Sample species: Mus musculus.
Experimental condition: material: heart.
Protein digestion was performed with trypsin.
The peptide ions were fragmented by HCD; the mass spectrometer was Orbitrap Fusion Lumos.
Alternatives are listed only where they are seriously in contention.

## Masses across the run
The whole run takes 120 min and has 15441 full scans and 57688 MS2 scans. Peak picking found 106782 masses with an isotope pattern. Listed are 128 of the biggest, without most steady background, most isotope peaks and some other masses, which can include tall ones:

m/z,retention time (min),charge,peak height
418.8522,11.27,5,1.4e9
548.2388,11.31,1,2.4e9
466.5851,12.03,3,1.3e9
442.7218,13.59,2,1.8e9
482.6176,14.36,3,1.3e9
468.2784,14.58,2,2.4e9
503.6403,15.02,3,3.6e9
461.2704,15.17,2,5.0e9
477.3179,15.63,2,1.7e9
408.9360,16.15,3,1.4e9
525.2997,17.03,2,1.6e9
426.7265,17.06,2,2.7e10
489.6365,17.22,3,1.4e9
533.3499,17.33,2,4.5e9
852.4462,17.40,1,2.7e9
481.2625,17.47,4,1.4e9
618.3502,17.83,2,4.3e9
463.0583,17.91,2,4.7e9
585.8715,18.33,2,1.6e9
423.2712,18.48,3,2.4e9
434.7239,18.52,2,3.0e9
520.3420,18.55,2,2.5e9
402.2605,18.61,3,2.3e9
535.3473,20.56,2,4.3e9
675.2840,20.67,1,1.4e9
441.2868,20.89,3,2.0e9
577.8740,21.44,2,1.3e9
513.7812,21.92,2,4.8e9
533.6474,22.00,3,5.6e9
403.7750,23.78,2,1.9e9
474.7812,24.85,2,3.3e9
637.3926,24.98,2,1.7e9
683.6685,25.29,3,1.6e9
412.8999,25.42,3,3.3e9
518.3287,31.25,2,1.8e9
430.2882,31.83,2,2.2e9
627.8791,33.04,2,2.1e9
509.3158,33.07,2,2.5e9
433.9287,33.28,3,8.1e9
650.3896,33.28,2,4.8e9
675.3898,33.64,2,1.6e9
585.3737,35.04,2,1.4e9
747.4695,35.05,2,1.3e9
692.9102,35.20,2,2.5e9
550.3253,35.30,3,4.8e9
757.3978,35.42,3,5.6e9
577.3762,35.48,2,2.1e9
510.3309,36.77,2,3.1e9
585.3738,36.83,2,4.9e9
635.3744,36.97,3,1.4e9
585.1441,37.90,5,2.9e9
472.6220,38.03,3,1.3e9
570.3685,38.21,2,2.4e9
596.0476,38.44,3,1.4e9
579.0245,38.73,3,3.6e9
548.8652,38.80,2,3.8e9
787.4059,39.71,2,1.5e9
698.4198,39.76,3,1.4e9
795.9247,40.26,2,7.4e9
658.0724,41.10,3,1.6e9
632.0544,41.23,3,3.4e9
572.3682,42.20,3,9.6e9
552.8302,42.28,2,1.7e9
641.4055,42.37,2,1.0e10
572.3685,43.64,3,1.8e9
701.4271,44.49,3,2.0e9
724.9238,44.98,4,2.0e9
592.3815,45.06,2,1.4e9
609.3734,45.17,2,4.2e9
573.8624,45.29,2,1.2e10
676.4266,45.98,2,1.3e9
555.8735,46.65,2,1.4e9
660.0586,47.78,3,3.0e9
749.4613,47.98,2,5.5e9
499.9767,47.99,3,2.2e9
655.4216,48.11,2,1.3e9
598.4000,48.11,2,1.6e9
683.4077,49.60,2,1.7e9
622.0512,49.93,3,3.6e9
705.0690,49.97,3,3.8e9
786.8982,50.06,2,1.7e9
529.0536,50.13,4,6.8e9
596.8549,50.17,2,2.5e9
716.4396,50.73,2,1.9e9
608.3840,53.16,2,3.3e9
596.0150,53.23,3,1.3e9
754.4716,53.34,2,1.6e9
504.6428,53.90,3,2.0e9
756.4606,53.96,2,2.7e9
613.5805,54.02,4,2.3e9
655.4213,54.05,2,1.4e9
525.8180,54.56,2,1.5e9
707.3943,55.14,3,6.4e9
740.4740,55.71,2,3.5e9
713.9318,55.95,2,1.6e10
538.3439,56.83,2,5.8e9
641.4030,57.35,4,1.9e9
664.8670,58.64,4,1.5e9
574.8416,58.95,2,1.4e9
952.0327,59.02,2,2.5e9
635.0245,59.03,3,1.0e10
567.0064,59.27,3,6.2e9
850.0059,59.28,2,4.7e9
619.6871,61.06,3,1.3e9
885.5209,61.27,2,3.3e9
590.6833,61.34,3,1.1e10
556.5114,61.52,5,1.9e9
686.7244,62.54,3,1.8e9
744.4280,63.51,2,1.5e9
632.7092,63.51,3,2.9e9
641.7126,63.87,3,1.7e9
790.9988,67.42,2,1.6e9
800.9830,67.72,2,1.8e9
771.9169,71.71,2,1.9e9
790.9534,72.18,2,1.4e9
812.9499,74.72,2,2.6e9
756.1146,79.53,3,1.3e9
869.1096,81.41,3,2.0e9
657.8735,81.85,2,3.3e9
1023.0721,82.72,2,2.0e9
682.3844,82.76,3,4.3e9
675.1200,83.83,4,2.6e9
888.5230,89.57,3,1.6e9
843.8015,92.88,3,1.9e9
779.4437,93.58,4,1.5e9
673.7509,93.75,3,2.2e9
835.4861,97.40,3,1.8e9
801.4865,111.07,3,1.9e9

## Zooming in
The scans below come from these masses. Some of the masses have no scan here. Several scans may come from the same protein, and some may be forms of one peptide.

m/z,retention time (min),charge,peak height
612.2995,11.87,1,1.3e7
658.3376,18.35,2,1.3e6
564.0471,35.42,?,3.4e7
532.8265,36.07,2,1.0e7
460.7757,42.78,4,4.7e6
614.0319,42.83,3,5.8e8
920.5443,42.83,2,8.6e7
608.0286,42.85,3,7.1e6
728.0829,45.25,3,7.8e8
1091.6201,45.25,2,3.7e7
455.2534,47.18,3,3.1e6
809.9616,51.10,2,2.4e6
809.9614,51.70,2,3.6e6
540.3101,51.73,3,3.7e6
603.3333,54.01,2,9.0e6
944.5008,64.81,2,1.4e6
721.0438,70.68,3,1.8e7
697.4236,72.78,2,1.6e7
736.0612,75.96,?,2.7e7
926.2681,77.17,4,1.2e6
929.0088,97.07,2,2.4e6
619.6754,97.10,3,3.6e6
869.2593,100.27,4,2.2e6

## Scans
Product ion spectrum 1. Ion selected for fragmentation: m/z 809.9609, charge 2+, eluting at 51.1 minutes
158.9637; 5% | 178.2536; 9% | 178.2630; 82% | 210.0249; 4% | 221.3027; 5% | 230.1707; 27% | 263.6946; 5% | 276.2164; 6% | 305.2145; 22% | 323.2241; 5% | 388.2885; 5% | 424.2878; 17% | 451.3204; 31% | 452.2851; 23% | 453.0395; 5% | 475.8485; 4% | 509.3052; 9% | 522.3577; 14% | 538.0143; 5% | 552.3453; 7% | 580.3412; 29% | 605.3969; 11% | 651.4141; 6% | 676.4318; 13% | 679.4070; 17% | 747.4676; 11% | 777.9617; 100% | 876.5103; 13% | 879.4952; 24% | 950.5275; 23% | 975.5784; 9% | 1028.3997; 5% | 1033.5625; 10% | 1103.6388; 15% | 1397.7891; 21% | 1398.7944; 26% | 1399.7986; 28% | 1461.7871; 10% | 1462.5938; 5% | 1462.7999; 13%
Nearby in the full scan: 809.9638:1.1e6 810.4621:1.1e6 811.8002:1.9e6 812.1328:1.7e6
Identified fragments: 305.2145 [intact tag]; 424.2878 [a1]; 451.3204 [y1]; 452.2851 [b1]; 509.3052 [b2]; 522.3577 [y2]; 552.3453 [a3]; 580.3412 [b3]; 605.3969 [y3-CH4SO]; 651.4141 [a4]; 676.4318 [y4-CH4SO]; 679.4070 [b4]; 747.4676 [y5-CH4SO]; 777.9617 [precursor-CH4SO(2+)]; 876.5103 [y6-CH4SO]; 879.4952 [b6]; 950.5275 [b7]; 975.5784 [y7-CH4SO]; 1033.5625 [b8-CH4SO]; 1103.6388 [y9-CH4SO]
Best hit: [+304.2071]-FGAVEAAM[+15.9949]AK[+304.2071] [high, 99%]
Protein: Prostaglandin E synthase 2 (Ptges2, Q8BWM0)

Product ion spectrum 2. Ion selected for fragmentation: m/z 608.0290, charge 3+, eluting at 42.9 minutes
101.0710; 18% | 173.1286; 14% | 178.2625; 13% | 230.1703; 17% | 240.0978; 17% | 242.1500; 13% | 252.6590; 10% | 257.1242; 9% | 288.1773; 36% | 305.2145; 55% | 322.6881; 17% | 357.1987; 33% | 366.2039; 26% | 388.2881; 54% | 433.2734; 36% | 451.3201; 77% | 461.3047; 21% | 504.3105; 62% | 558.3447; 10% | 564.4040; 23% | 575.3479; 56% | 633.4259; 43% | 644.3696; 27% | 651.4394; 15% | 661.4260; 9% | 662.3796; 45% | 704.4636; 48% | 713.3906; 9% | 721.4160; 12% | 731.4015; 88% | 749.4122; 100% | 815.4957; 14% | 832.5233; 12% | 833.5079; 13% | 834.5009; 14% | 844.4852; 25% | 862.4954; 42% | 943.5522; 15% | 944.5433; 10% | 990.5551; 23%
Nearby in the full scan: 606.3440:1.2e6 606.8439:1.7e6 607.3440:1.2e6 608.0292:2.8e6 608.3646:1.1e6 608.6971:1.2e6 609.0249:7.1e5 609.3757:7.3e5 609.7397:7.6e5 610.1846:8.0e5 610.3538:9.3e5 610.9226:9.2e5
Identified fragments: 101.0710 [imm Q]; 242.1500 [internal LQ]; 257.1242 [internal QQ]; 305.2145 [intact tag]; 433.2734 [b1]; 451.3201 [y1]; 504.3105 [b2]; 564.4040 [y2]; 575.3479 [b3]; 633.4259 [y3]; 644.3696 [b4-H2O]; 662.3796 [b4]; 704.4636 [y4]; 721.4160 [a5]; 731.4015 [b5-H2O]; 749.4122 [b5]; 815.4957 [y5-NH3]; 832.5233 [y5]; 834.5009 [a6]; 844.4852 [b6-H2O]; 862.4954 [b6]; 943.5522 [y6-NH3]; 990.5551 [b7]
Best hit: [+304.2071]-QAASSLQQAS[-18.0106]LK[+304.2071] [fairly high, 90%]
Protein: Stress-70 protein, mitochondrial (Hspa9, P38647)

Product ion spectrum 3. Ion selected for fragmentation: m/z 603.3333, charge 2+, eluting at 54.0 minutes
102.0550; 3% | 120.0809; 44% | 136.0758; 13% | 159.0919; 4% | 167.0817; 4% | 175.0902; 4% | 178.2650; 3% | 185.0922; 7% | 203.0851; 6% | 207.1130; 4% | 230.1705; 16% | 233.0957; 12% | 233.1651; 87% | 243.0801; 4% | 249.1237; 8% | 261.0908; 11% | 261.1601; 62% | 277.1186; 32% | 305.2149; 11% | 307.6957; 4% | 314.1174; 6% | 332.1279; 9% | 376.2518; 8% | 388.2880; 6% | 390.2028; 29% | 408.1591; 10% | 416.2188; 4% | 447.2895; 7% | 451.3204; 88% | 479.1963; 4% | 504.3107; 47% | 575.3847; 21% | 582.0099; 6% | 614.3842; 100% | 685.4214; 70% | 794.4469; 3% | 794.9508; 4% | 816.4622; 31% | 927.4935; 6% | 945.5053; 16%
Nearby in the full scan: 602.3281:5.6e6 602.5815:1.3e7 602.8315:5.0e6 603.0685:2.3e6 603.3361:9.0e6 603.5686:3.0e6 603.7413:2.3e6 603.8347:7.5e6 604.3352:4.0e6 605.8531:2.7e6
Identified fragments: 102.0550 [imm E]; 120.0809 [imm F]; 136.0758 [imm Y]; 175.0902 [internal MA-CO]; 203.0851 [internal MA]; 233.0957 [internal EM-CO]; 233.1651 [a2]; 243.0801 [internal EM-H2O]; 249.1237 [internal FE-CO]; 261.0908 [internal EM]; 261.1601 [b2]; 277.1186 [internal FE]; 305.2149 [intact tag]; 314.1174 [internal EMA-H2O]; 332.1279 [internal EMA]; 390.2028 [b3]; 408.1591 [internal FEM]; 451.3204 [y1]; 479.1963 [internal FEMA]; 614.3842 [y2]; 685.4214 [y3]; 816.4622 [y4]; 927.4935 [y5-H2O]; 945.5053 [y5]
Best hit: LFEMAYK[+304.2071] [high, 99%]
Protein: Stress-70 protein, mitochondrial (Hspa9, P38647)

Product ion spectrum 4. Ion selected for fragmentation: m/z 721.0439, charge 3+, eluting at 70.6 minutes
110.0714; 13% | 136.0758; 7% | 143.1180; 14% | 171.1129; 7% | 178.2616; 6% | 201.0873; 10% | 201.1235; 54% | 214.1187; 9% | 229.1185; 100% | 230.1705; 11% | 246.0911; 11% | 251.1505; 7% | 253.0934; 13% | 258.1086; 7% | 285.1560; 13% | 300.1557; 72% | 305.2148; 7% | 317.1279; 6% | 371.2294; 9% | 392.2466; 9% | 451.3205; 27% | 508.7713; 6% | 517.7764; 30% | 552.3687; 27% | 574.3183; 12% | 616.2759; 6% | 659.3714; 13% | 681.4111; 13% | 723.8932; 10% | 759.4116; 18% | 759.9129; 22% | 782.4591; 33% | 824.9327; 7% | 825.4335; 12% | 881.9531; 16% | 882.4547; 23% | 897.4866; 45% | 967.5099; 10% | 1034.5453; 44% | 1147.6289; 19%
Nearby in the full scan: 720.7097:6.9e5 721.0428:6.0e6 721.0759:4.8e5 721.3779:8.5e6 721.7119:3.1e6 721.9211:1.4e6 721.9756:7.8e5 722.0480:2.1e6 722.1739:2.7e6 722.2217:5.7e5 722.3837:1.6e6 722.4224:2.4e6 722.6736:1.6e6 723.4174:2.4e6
Identified fragments: 110.0714 [imm H]; 143.1180 [internal AV-CO]; 171.1129 [internal AV]; 201.0873 [internal EA]; 201.1235 [a2]; 214.1187 [internal VN]; 229.1185 [b2]; 246.0911 [internal NM]; 251.1505 [internal IH]; 253.0934 [internal HD]; 258.1086 [internal AEG]; 285.1560 [internal AVN]; 300.1557 [b3]; 305.2148 [intact tag]; 317.1279 [internal NMA]; 451.3205 [y1]; 508.7713 [y6-H2O(2+)]; 517.7764 [y6(2+)]; 552.3687 [y2]; 574.3183 [y7(2+)]; 659.3714 [y9(2+)]; 681.4111 [y3]; 723.8932 [y10(2+)]; 759.4116 [y11(2+)]; 759.9129 [y11(2+) M+1]; 782.4591 [y4]; 824.9327 [y12(2+)]; 825.4335 [y12(2+) M+1]; 881.9531 [y13(2+)]; 882.4547 [y13(2+) M+1]; 897.4866 [y5]; 1034.5453 [y6]; 1147.6289 [y7]
Best hit: VEAVNMAEGIIHDTETK[+304.2071] [high, 99%]
Protein: Stress-70 protein, mitochondrial (Hspa9, P38647)

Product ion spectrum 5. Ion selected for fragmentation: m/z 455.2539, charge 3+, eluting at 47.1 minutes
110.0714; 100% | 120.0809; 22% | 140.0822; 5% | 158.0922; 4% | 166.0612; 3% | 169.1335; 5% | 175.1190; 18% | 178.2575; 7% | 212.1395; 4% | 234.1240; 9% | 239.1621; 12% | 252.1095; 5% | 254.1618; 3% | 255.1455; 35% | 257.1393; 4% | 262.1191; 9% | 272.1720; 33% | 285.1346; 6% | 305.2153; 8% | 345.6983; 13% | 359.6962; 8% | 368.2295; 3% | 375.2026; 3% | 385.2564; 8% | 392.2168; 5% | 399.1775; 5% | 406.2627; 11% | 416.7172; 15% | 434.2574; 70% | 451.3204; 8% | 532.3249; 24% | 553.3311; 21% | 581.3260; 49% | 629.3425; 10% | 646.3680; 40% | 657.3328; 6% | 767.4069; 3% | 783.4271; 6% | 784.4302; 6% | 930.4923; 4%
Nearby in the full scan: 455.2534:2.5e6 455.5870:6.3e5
Identified fragments: 110.0714 [imm H]; 120.0809 [imm F]; 158.0922 [y1-NH3]; 175.1190 [y1]; 234.1240 [internal NF-CO]; 252.1095 [internal HN]; 254.1618 [y2-H2O]; 255.1455 [y2-NH3]; 257.1393 [internal FH-CO]; 262.1191 [internal NF]; 272.1720 [y2]; 285.1346 [internal FH]; 305.2153 [intact tag]; 359.6962 [b3(2+)]; 368.2295 [y3-NH3]; 375.2026 [internal NFI]; 385.2564 [y3]; 392.2168 [y6(2+)]; 399.1775 [internal FHN]; 406.2627 [a1]; 416.7172 [b4(2+)]; 434.2574 [b1]; 532.3249 [y4]; 553.3311 [a2]; 581.3260 [b2]; 629.3425 [y5-NH3]; 646.3680 [y5]; 783.4271 [y6]; 930.4923 [y7]
Best hit: [+304.2071]-EFHNFIPR [high, 99%]
Protein: Transmembrane protein 135 (Tmem135, Q9CYV5)

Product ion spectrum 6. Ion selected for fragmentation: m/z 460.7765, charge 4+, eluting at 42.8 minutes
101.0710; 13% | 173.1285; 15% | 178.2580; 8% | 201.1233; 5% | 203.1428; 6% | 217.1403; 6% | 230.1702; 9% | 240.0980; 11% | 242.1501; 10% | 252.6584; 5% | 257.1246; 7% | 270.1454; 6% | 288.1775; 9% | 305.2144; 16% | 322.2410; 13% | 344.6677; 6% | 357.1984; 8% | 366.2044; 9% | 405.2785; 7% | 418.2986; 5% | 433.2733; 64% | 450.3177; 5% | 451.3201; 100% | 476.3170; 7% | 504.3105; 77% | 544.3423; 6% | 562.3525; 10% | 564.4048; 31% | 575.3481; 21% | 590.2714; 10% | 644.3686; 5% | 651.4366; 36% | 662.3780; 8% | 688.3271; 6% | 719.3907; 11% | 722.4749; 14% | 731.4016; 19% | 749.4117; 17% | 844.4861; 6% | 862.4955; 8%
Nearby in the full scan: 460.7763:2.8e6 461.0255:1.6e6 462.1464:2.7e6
Compared with scan 2, the neutral mass is about 18.01 Da heavier. Recurring here: that scan's b1, b2, b3, b4, b5, b6, y1 and y2. Moved by the same mass: that scan's y3 to 651.4366, y4 to 722.4749.
Identified fragments: 101.0710 [imm Q]; 173.1285 [internal SL-CO]; 201.1233 [internal SL]; 242.1501 [internal LQ]; 257.1246 [internal QQ]; 305.2144 [intact tag]; 405.2785 [a1]; 433.2733 [b1]; 451.3201 [y1]; 476.3170 [a2]; 504.3105 [b2]; 564.4048 [y2]; 575.3481 [b3]; 644.3686 [b4-H2O]; 651.4366 [y3]; 662.3780 [b4]; 722.4749 [y4]; 731.4016 [b5-H2O]; 749.4117 [b5]; 844.4861 [b6-H2O]; 862.4955 [b6]
Best hit: [+304.2071]-QAASSLQQASLK[+304.2071] [high, 99%]
Protein: Stress-70 protein, mitochondrial (Hspa9, P38647)

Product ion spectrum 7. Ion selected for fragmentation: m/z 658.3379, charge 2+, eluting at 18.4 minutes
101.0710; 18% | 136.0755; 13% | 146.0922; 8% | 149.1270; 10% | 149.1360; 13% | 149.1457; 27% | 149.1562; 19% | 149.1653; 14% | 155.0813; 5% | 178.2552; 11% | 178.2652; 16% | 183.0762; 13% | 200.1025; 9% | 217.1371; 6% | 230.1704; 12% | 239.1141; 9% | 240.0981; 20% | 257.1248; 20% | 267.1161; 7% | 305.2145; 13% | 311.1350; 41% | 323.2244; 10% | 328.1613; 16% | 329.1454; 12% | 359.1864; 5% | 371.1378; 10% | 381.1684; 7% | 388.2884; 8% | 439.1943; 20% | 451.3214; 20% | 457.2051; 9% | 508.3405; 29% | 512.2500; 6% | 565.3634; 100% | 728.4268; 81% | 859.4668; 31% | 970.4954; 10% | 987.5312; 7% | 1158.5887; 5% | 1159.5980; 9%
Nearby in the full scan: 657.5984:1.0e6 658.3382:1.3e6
Identified fragments: 101.0710 [imm Q]; 136.0755 [imm Y]; 183.0762 [b2-H2O]; 200.1025 [internal AQ]; 257.1248 [internal QQ]; 305.2145 [intact tag]; 311.1350 [b3-H2O]; 328.1613 [internal AQQ]; 329.1454 [b3]; 439.1943 [b4-H2O]; 451.3214 [y1]; 457.2051 [b4]; 508.3405 [y2]; 565.3634 [y3]; 728.4268 [y4]; 859.4668 [y5]; 970.4954 [y6-NH3]; 987.5312 [y6]
Best hit: EAQQMYGGK[+304.2071] [high, 99%]
Protein: Prostaglandin E synthase 2 (Ptges2, Q8BWM0)

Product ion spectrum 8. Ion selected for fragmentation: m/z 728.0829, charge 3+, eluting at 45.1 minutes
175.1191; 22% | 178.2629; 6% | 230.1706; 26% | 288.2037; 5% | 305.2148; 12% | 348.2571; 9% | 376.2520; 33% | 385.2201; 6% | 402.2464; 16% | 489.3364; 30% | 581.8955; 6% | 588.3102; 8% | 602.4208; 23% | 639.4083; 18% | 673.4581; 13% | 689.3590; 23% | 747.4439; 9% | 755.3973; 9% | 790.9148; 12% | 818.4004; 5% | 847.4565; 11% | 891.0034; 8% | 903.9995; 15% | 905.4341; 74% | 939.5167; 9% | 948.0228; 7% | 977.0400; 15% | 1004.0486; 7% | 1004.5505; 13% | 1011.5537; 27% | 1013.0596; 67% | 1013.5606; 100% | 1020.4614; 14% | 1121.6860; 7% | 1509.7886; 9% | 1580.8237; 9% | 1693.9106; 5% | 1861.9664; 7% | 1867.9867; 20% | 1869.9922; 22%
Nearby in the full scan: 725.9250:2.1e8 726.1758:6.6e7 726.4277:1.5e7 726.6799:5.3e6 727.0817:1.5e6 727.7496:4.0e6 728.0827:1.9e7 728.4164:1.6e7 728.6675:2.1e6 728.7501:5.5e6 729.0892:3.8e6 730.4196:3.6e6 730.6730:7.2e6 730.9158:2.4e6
Identified fragments: 175.1191 [y1]; 288.2037 [y2]; 305.2148 [intact tag]; 348.2571 [a1]; 376.2520 [b1]; 385.2201 [y3-NH3]; 402.2464 [y3]; 489.3364 [b2]; 581.8955 [b6(2+)]; 588.3102 [y5]; 602.4208 [b3]; 639.4083 [b7(2+)]; 673.4581 [b4]; 689.3590 [y6]; 747.4439 [b9(2+)]; 755.3973 [y11(2+)]; 790.9148 [y12(2+)]; 818.4004 [y7]; 847.4565 [y13(2+)]; 891.0034 [b12(2+)]; 903.9995 [y14(2+)]; 905.4341 [y8]; 939.5167 [b13-NH3(2+)]; 948.0228 [b13(2+)]; 1020.4614 [y9]; 1509.7886 [y11]; 1580.8237 [y12]; 1693.9106 [y13]
Best hit: [+304.2071]-ALLAGK[+304.2071]DSETGENIR [high, 99%]
Protein: Stress-70 protein, mitochondrial (Hspa9, P38647)

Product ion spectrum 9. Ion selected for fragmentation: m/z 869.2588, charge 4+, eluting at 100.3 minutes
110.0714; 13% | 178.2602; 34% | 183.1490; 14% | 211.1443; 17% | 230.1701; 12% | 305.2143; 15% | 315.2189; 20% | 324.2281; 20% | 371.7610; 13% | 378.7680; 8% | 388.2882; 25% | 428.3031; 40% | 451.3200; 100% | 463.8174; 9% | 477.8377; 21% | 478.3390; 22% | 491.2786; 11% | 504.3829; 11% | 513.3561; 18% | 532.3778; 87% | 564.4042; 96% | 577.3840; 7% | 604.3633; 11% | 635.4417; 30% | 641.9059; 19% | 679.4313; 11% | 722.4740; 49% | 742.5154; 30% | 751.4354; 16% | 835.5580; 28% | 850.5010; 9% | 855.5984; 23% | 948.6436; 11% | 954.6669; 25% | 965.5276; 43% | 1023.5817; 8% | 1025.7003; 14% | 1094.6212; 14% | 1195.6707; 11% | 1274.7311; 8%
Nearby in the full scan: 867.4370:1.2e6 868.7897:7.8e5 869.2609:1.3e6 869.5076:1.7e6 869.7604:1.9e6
Identified fragments: 183.1490 [internal PI-CO]; 211.1443 [internal PI]; 305.2143 [intact tag]; 315.2189 [b3(2+)]; 324.2281 [internal PIL]; 371.7610 [b4(2+)]; 428.3031 [b5(2+)]; 451.3200 [y1]; 477.8377 [b6(2+)]; 478.3390 [b6(2+) M+1]; 504.3829 [a2]; 513.3561 [b7(2+)]; 532.3778 [b2]; 564.4042 [y2]; 577.3840 [b8(2+)]; 635.4417 [y3]; 641.9059 [b9(2+)]; 722.4740 [y4]; 742.5154 [b4]; 835.5580 [y5]; 855.5984 [b5]; 948.6436 [y6]; 954.6669 [b6]; 1025.7003 [b7]
Best hit: K[+304.2071]VPILVAQEGDSLQQLNDSSVIISALK[+304.2071] [low, 60%]; or [+304.2071]-KVPILVAQEGDSLQQLNDSSVIISALK[+304.2071] [low, 40%]
Protein: Prostaglandin E synthase 2 (Ptges2, Q8BWM0)

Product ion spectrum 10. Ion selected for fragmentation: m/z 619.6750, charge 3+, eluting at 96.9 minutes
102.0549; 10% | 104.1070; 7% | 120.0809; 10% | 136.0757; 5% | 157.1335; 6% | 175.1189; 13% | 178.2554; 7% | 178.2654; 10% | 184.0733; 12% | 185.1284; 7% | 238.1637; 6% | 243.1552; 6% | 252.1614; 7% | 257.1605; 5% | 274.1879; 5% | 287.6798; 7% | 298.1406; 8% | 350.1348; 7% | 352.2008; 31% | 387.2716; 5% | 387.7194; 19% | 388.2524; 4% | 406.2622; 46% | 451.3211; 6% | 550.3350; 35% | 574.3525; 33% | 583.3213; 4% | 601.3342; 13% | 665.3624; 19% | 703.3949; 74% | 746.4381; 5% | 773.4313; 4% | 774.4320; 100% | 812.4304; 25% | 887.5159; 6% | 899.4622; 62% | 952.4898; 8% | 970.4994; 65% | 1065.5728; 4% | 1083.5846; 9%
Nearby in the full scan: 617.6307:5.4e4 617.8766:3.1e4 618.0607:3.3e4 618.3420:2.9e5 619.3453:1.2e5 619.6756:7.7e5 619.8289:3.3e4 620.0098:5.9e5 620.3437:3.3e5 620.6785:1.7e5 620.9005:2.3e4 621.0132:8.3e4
Identified fragments: 102.0549 [imm E]; 120.0809 [imm F]; 136.0757 [imm Y]; 157.1335 [internal AL-CO]; 175.1189 [y1]; 185.1284 [internal AL]; 257.1605 [y2-NH3]; 274.1879 [y2]; 298.1406 [internal PAE]; 350.1348 [internal SFD]; 387.2716 [y3]; 406.2622 [b1]; 550.3350 [y4]; 574.3525 [b3]; 665.3624 [y5]; 703.3949 [b4]; 746.4381 [a5]; 774.4320 [b5]; 812.4304 [y6]; 887.5159 [b6]; 899.4622 [y7]; 952.4898 [y8-H2O]; 970.4994 [y8]; 1065.5728 [y9-H2O]; 1083.5846 [y9]
Best hit: [+304.2071]-TPAEALASFDYIVR [high, 99%]
Protein: Prostaglandin E synthase 2 (Ptges2, Q8BWM0)

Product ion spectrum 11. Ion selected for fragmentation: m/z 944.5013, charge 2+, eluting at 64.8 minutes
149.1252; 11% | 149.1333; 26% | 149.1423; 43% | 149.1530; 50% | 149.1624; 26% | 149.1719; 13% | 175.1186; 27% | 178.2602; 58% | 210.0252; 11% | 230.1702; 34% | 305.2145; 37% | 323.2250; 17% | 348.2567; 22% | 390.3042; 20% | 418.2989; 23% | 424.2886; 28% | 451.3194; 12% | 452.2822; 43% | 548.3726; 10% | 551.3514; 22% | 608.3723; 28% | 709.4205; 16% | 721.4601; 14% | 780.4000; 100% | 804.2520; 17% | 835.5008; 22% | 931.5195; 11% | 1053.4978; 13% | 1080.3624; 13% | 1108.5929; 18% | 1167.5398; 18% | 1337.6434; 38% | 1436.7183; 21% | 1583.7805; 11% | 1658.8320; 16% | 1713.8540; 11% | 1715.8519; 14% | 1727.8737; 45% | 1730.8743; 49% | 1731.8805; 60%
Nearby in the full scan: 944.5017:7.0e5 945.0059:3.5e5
Identified fragments: 175.1186 [y1]; 305.2145 [intact tag]; 424.2886 [a1]; 452.2822 [b1]; 551.3514 [b2]; 608.3723 [b3]; 721.4601 [b4]; 780.4000 [y7]; 835.5008 [b5]; 1053.4978 [y10]; 1108.5929 [b8]; 1167.5398 [y11]; 1337.6434 [y13]; 1436.7183 [y14]
Best hit: [+304.2071]-FVGINASDINYSAGR [high, 99%]
Protein: Prostaglandin reductase-3 (Ptgr3, Q8BGC4)

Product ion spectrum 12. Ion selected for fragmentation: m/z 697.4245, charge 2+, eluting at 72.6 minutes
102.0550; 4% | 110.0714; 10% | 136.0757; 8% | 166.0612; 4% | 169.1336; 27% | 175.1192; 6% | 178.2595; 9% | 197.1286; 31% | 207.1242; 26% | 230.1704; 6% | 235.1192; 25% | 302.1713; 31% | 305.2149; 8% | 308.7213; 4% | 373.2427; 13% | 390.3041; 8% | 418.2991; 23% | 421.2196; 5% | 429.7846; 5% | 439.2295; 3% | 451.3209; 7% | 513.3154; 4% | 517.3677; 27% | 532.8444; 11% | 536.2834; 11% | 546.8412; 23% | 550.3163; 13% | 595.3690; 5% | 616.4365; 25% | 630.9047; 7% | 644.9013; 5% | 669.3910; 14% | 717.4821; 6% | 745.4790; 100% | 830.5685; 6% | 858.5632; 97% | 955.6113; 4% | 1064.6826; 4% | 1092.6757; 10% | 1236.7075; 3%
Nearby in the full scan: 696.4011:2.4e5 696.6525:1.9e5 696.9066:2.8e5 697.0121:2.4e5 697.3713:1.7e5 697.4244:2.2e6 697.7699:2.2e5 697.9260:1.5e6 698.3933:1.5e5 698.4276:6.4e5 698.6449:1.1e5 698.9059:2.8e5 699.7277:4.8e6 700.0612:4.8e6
Identified fragments: 102.0550 [imm E]; 110.0714 [imm H]; 169.1336 [internal PV-CO]; 197.1286 [internal PV]; 207.1242 [internal PH-CO]; 235.1192 [internal PH]; 302.1713 [y3]; 305.2149 [intact tag]; 390.3041 [a1]; 418.2991 [b1]; 421.2196 [y4-H2O]; 439.2295 [y4]; 517.3677 [b2]; 536.2834 [y5]; 546.8412 [b7(2+)]; 595.3690 [b8(2+)]; 616.4365 [b3]; 644.9013 [b9(2+)]; 717.4821 [a4]; 745.4790 [b4]; 830.5685 [a5]; 858.5632 [b5]; 955.6113 [b6]; 1064.6826 [a7]; 1092.6757 [b7]
Best hit: [+304.2071]-LVVELPHPVS [high, 99%]
Protein: Prostaglandin reductase-3 (Ptgr3, Q8BGC4)

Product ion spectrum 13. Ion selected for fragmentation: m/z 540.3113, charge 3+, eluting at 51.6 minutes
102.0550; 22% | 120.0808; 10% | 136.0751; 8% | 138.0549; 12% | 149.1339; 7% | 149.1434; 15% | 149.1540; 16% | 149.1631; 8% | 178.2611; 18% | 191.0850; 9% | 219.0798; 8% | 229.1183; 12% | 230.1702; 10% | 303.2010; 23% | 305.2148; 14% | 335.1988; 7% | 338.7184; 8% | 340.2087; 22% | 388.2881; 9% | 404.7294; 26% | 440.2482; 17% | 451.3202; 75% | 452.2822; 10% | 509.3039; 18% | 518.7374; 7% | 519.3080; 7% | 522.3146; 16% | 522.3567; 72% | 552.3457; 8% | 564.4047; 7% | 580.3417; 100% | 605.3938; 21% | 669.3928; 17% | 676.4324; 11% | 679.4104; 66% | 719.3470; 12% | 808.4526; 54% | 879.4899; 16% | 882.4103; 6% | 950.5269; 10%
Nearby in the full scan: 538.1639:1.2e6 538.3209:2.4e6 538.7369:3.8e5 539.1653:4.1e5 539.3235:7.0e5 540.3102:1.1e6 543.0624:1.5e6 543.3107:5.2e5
The same neutral mass as scan 1, at another charge and at about the same time. Shared peaks include that scan's b1, b2, b3, b4, b6, b7, y1 and y2.
Identified fragments: 102.0550 [imm E]; 120.0808 [imm F]; 191.0850 [internal AM[+15.9949]-CO]; 219.0798 [internal AM[+15.9949]]; 229.1183 [internal VE]; 303.2010 [y3-CH4SO(2+)]; 305.2148 [intact tag]; 335.1988 [y3(2+)]; 451.3202 [y1]; 452.2822 [b1]; 509.3039 [b2]; 522.3567 [y2]; 552.3457 [a3]; 580.3417 [b3]; 605.3938 [y3-CH4SO]; 669.3928 [y3]; 676.4324 [y4-CH4SO]; 679.4104 [b4]; 808.4526 [b5]; 879.4899 [b6]; 950.5269 [b7]
Best hit: [+304.2071]-FGAVEAAM[+15.9949]AK[+304.2071] [high, 99%]
Protein: Prostaglandin E synthase 2 (Ptges2, Q8BWM0)

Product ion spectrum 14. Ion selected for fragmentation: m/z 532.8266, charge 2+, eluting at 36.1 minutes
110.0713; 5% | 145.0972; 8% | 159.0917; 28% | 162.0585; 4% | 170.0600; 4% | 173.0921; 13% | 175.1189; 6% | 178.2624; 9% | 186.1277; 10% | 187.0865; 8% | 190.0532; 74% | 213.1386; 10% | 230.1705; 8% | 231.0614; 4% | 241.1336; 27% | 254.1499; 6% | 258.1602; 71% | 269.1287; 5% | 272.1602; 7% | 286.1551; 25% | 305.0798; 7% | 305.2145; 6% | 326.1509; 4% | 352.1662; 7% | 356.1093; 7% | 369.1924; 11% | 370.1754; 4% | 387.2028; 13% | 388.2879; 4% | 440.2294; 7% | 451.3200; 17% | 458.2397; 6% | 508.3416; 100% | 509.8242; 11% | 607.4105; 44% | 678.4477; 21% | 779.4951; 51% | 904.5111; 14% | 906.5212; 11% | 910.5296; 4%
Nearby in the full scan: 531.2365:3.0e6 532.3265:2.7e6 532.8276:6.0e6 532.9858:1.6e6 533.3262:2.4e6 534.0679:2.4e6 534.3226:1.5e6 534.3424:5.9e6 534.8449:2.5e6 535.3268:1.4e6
Identified fragments: 145.0972 [internal TA-CO]; 159.0917 [imm W]; 173.0921 [internal TA]; 254.1499 [internal VTA-H2O]; 258.1602 [a2]; 272.1602 [internal VTA]; 286.1551 [b2]; 305.2145 [intact tag]; 369.1924 [b3-H2O]; 387.2028 [b3]; 440.2294 [b4-H2O]; 451.3200 [y1]; 458.2397 [b4]; 508.3416 [y2]; 607.4105 [y3]; 678.4477 [y4]; 779.4951 [y5]
Best hit: WVTAVGK[+304.2071] [high, 99%]
Protein: Prostaglandin E synthase 2 (Ptges2, Q8BWM0)

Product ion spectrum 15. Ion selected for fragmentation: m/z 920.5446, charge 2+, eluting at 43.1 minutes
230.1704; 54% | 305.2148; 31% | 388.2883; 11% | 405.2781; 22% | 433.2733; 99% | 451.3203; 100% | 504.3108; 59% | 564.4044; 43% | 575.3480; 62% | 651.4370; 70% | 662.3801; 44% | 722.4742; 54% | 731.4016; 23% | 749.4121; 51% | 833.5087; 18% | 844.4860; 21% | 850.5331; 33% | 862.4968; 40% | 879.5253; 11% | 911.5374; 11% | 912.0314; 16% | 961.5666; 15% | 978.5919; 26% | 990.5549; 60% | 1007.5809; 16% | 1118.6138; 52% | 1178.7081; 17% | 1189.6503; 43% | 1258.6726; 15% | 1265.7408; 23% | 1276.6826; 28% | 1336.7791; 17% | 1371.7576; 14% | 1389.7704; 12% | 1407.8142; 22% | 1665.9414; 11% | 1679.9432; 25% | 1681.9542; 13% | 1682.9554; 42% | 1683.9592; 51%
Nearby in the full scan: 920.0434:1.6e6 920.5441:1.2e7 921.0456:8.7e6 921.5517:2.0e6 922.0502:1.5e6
The same neutral mass as scan 6, at another charge and at about the same time. The peaks in common include scan 6's b3, b4, b5, b6, y1, y2, y3 and y4.
Identified fragments: 305.2148 [intact tag]; 405.2781 [a1]; 433.2733 [b1]; 451.3203 [y1]; 504.3108 [b2]; 564.4044 [y2]; 575.3480 [b3]; 651.4370 [y3]; 662.3801 [b4]; 722.4742 [y4]; 731.4016 [b5-H2O]; 749.4121 [b5]; 833.5087 [y5-NH3]; 844.4860 [b6-H2O]; 850.5331 [y5]; 862.4968 [b6]; 911.5374 [precursor-H2O(2+)]; 912.0314 [precursor-NH3(2+)]; 961.5666 [y6-NH3]; 978.5919 [y6]; 990.5549 [b7]; 1118.6138 [b8]; 1178.7081 [y8]; 1189.6503 [b9]; 1258.6726 [b10-H2O]; 1265.7408 [y9]; 1276.6826 [b10]; 1336.7791 [y10]; 1371.7576 [b11-H2O]; 1389.7704 [b11]; 1407.8142 [y11]
Best hit: [+304.2071]-QAASSLQQASLK[+304.2071] [high, 99%]
Protein: Stress-70 protein, mitochondrial (Hspa9, P38647)

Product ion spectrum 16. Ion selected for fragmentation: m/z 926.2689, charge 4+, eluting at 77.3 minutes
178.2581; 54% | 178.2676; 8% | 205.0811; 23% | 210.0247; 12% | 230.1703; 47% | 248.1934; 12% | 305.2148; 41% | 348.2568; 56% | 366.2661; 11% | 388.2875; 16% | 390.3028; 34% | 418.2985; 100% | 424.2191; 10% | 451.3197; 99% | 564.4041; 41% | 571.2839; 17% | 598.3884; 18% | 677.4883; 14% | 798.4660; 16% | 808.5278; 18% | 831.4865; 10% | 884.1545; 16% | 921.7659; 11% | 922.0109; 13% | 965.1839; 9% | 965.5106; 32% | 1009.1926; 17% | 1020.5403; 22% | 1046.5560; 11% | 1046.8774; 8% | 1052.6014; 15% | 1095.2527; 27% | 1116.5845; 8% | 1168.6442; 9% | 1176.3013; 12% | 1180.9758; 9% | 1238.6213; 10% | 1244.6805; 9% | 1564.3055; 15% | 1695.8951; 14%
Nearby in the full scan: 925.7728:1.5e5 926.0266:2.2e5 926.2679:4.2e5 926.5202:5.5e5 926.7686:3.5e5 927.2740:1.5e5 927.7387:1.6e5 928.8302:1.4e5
Identified fragments: 305.2148 [intact tag]; 390.3028 [a1]; 418.2985 [b1]; 451.3197 [y1]; 564.4041 [y2]; 677.4883 [y3]; 808.5278 [y4]; 831.4865 [b10(2+)]; 921.7659 [precursor-NH3(4+)]; 922.0109 [precursor-NH3(4+) M+1]; 965.1839 [b20(3+)]; 965.5106 [b20(3+) M+1]; 1020.5403 [y14(2+)]; 1046.5560 [b22(3+)]; 1052.6014 [y6]; 1095.2527 [y23(3+)]
Best hit: [+304.2071]-IPVGSLK[+304.2071]NEDTPNRQYLDEDMLLK[+304.2071] isolated at M+1 [fairly high, 90%]
Protein: Secretogranin-2 (Scg2, Q03517)

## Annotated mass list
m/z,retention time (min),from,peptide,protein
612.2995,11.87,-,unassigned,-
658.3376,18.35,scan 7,EAQQMYGGK[+304.2071],Ptges2
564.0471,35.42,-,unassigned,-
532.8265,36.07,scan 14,WVTAVGK[+304.2071],Ptges2
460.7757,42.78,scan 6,[+304.2071]-QAASSLQQASLK[+304.2071],Hspa9
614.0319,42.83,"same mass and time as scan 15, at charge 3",[+304.2071]-QAASSLQQASLK[+304.2071],Hspa9
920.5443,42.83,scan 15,[+304.2071]-QAASSLQQASLK[+304.2071],Hspa9
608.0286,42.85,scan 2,[+304.2071]-QAASSLQQAS[-18.0106]LK[+304.2071],Hspa9
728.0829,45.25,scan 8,[+304.2071]-ALLAGK[+304.2071]DSETGENIR,Hspa9
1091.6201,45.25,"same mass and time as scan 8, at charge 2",[+304.2071]-ALLAGK[+304.2071]DSETGENIR,Hspa9
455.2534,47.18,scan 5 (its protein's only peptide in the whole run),[+304.2071]-EFHNFIPR,Tmem135 (rests on one peptide)
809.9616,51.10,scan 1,[+304.2071]-FGAVEAAM[+15.9949]AK[+304.2071],Ptges2
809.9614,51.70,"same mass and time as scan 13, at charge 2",[+304.2071]-FGAVEAAM[+15.9949]AK[+304.2071],Ptges2
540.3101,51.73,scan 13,[+304.2071]-FGAVEAAM[+15.9949]AK[+304.2071],Ptges2
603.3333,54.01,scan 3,LFEMAYK[+304.2071],Hspa9
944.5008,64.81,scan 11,[+304.2071]-FVGINASDINYSAGR,Ptgr3
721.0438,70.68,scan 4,VEAVNMAEGIIHDTETK[+304.2071],Hspa9
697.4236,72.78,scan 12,[+304.2071]-LVVELPHPVS,Ptgr3
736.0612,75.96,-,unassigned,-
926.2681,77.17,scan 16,[+304.2071]-IPVGSLK[+304.2071]NEDTPNRQYLDEDMLLK[+304.2071] isolated at M+1,Scg2
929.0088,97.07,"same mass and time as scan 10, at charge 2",[+304.2071]-TPAEALASFDYIVR,Ptges2
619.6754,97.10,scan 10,[+304.2071]-TPAEALASFDYIVR,Ptges2
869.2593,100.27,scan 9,K[+304.2071]VPILVAQEGDSLQQLNDSSVIISALK[+304.2071] (site uncertain),Ptges2

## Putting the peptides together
- Scans 1, 7, 9, 10, 13 and 14: 5 peptides of Prostaglandin E synthase 2 (Ptges2, Q8BWM0). These scans cover residues 146-172, 216-224, 252-265, 269-278 and 313-319 of its 384 residues.
- Scans 2, 3, 4, 6, 8 and 15: 4 peptides of Stress-70 protein, mitochondrial (Hspa9, P38647). These scans cover residues 579-595 and 620-653 of its 679 residues.
- Scans 11 and 12: 2 peptides of Prostaglandin reductase-3 (Ptgr3, Q8BGC4). These scans cover residues 71-85 and 365-374 of its 377 residues.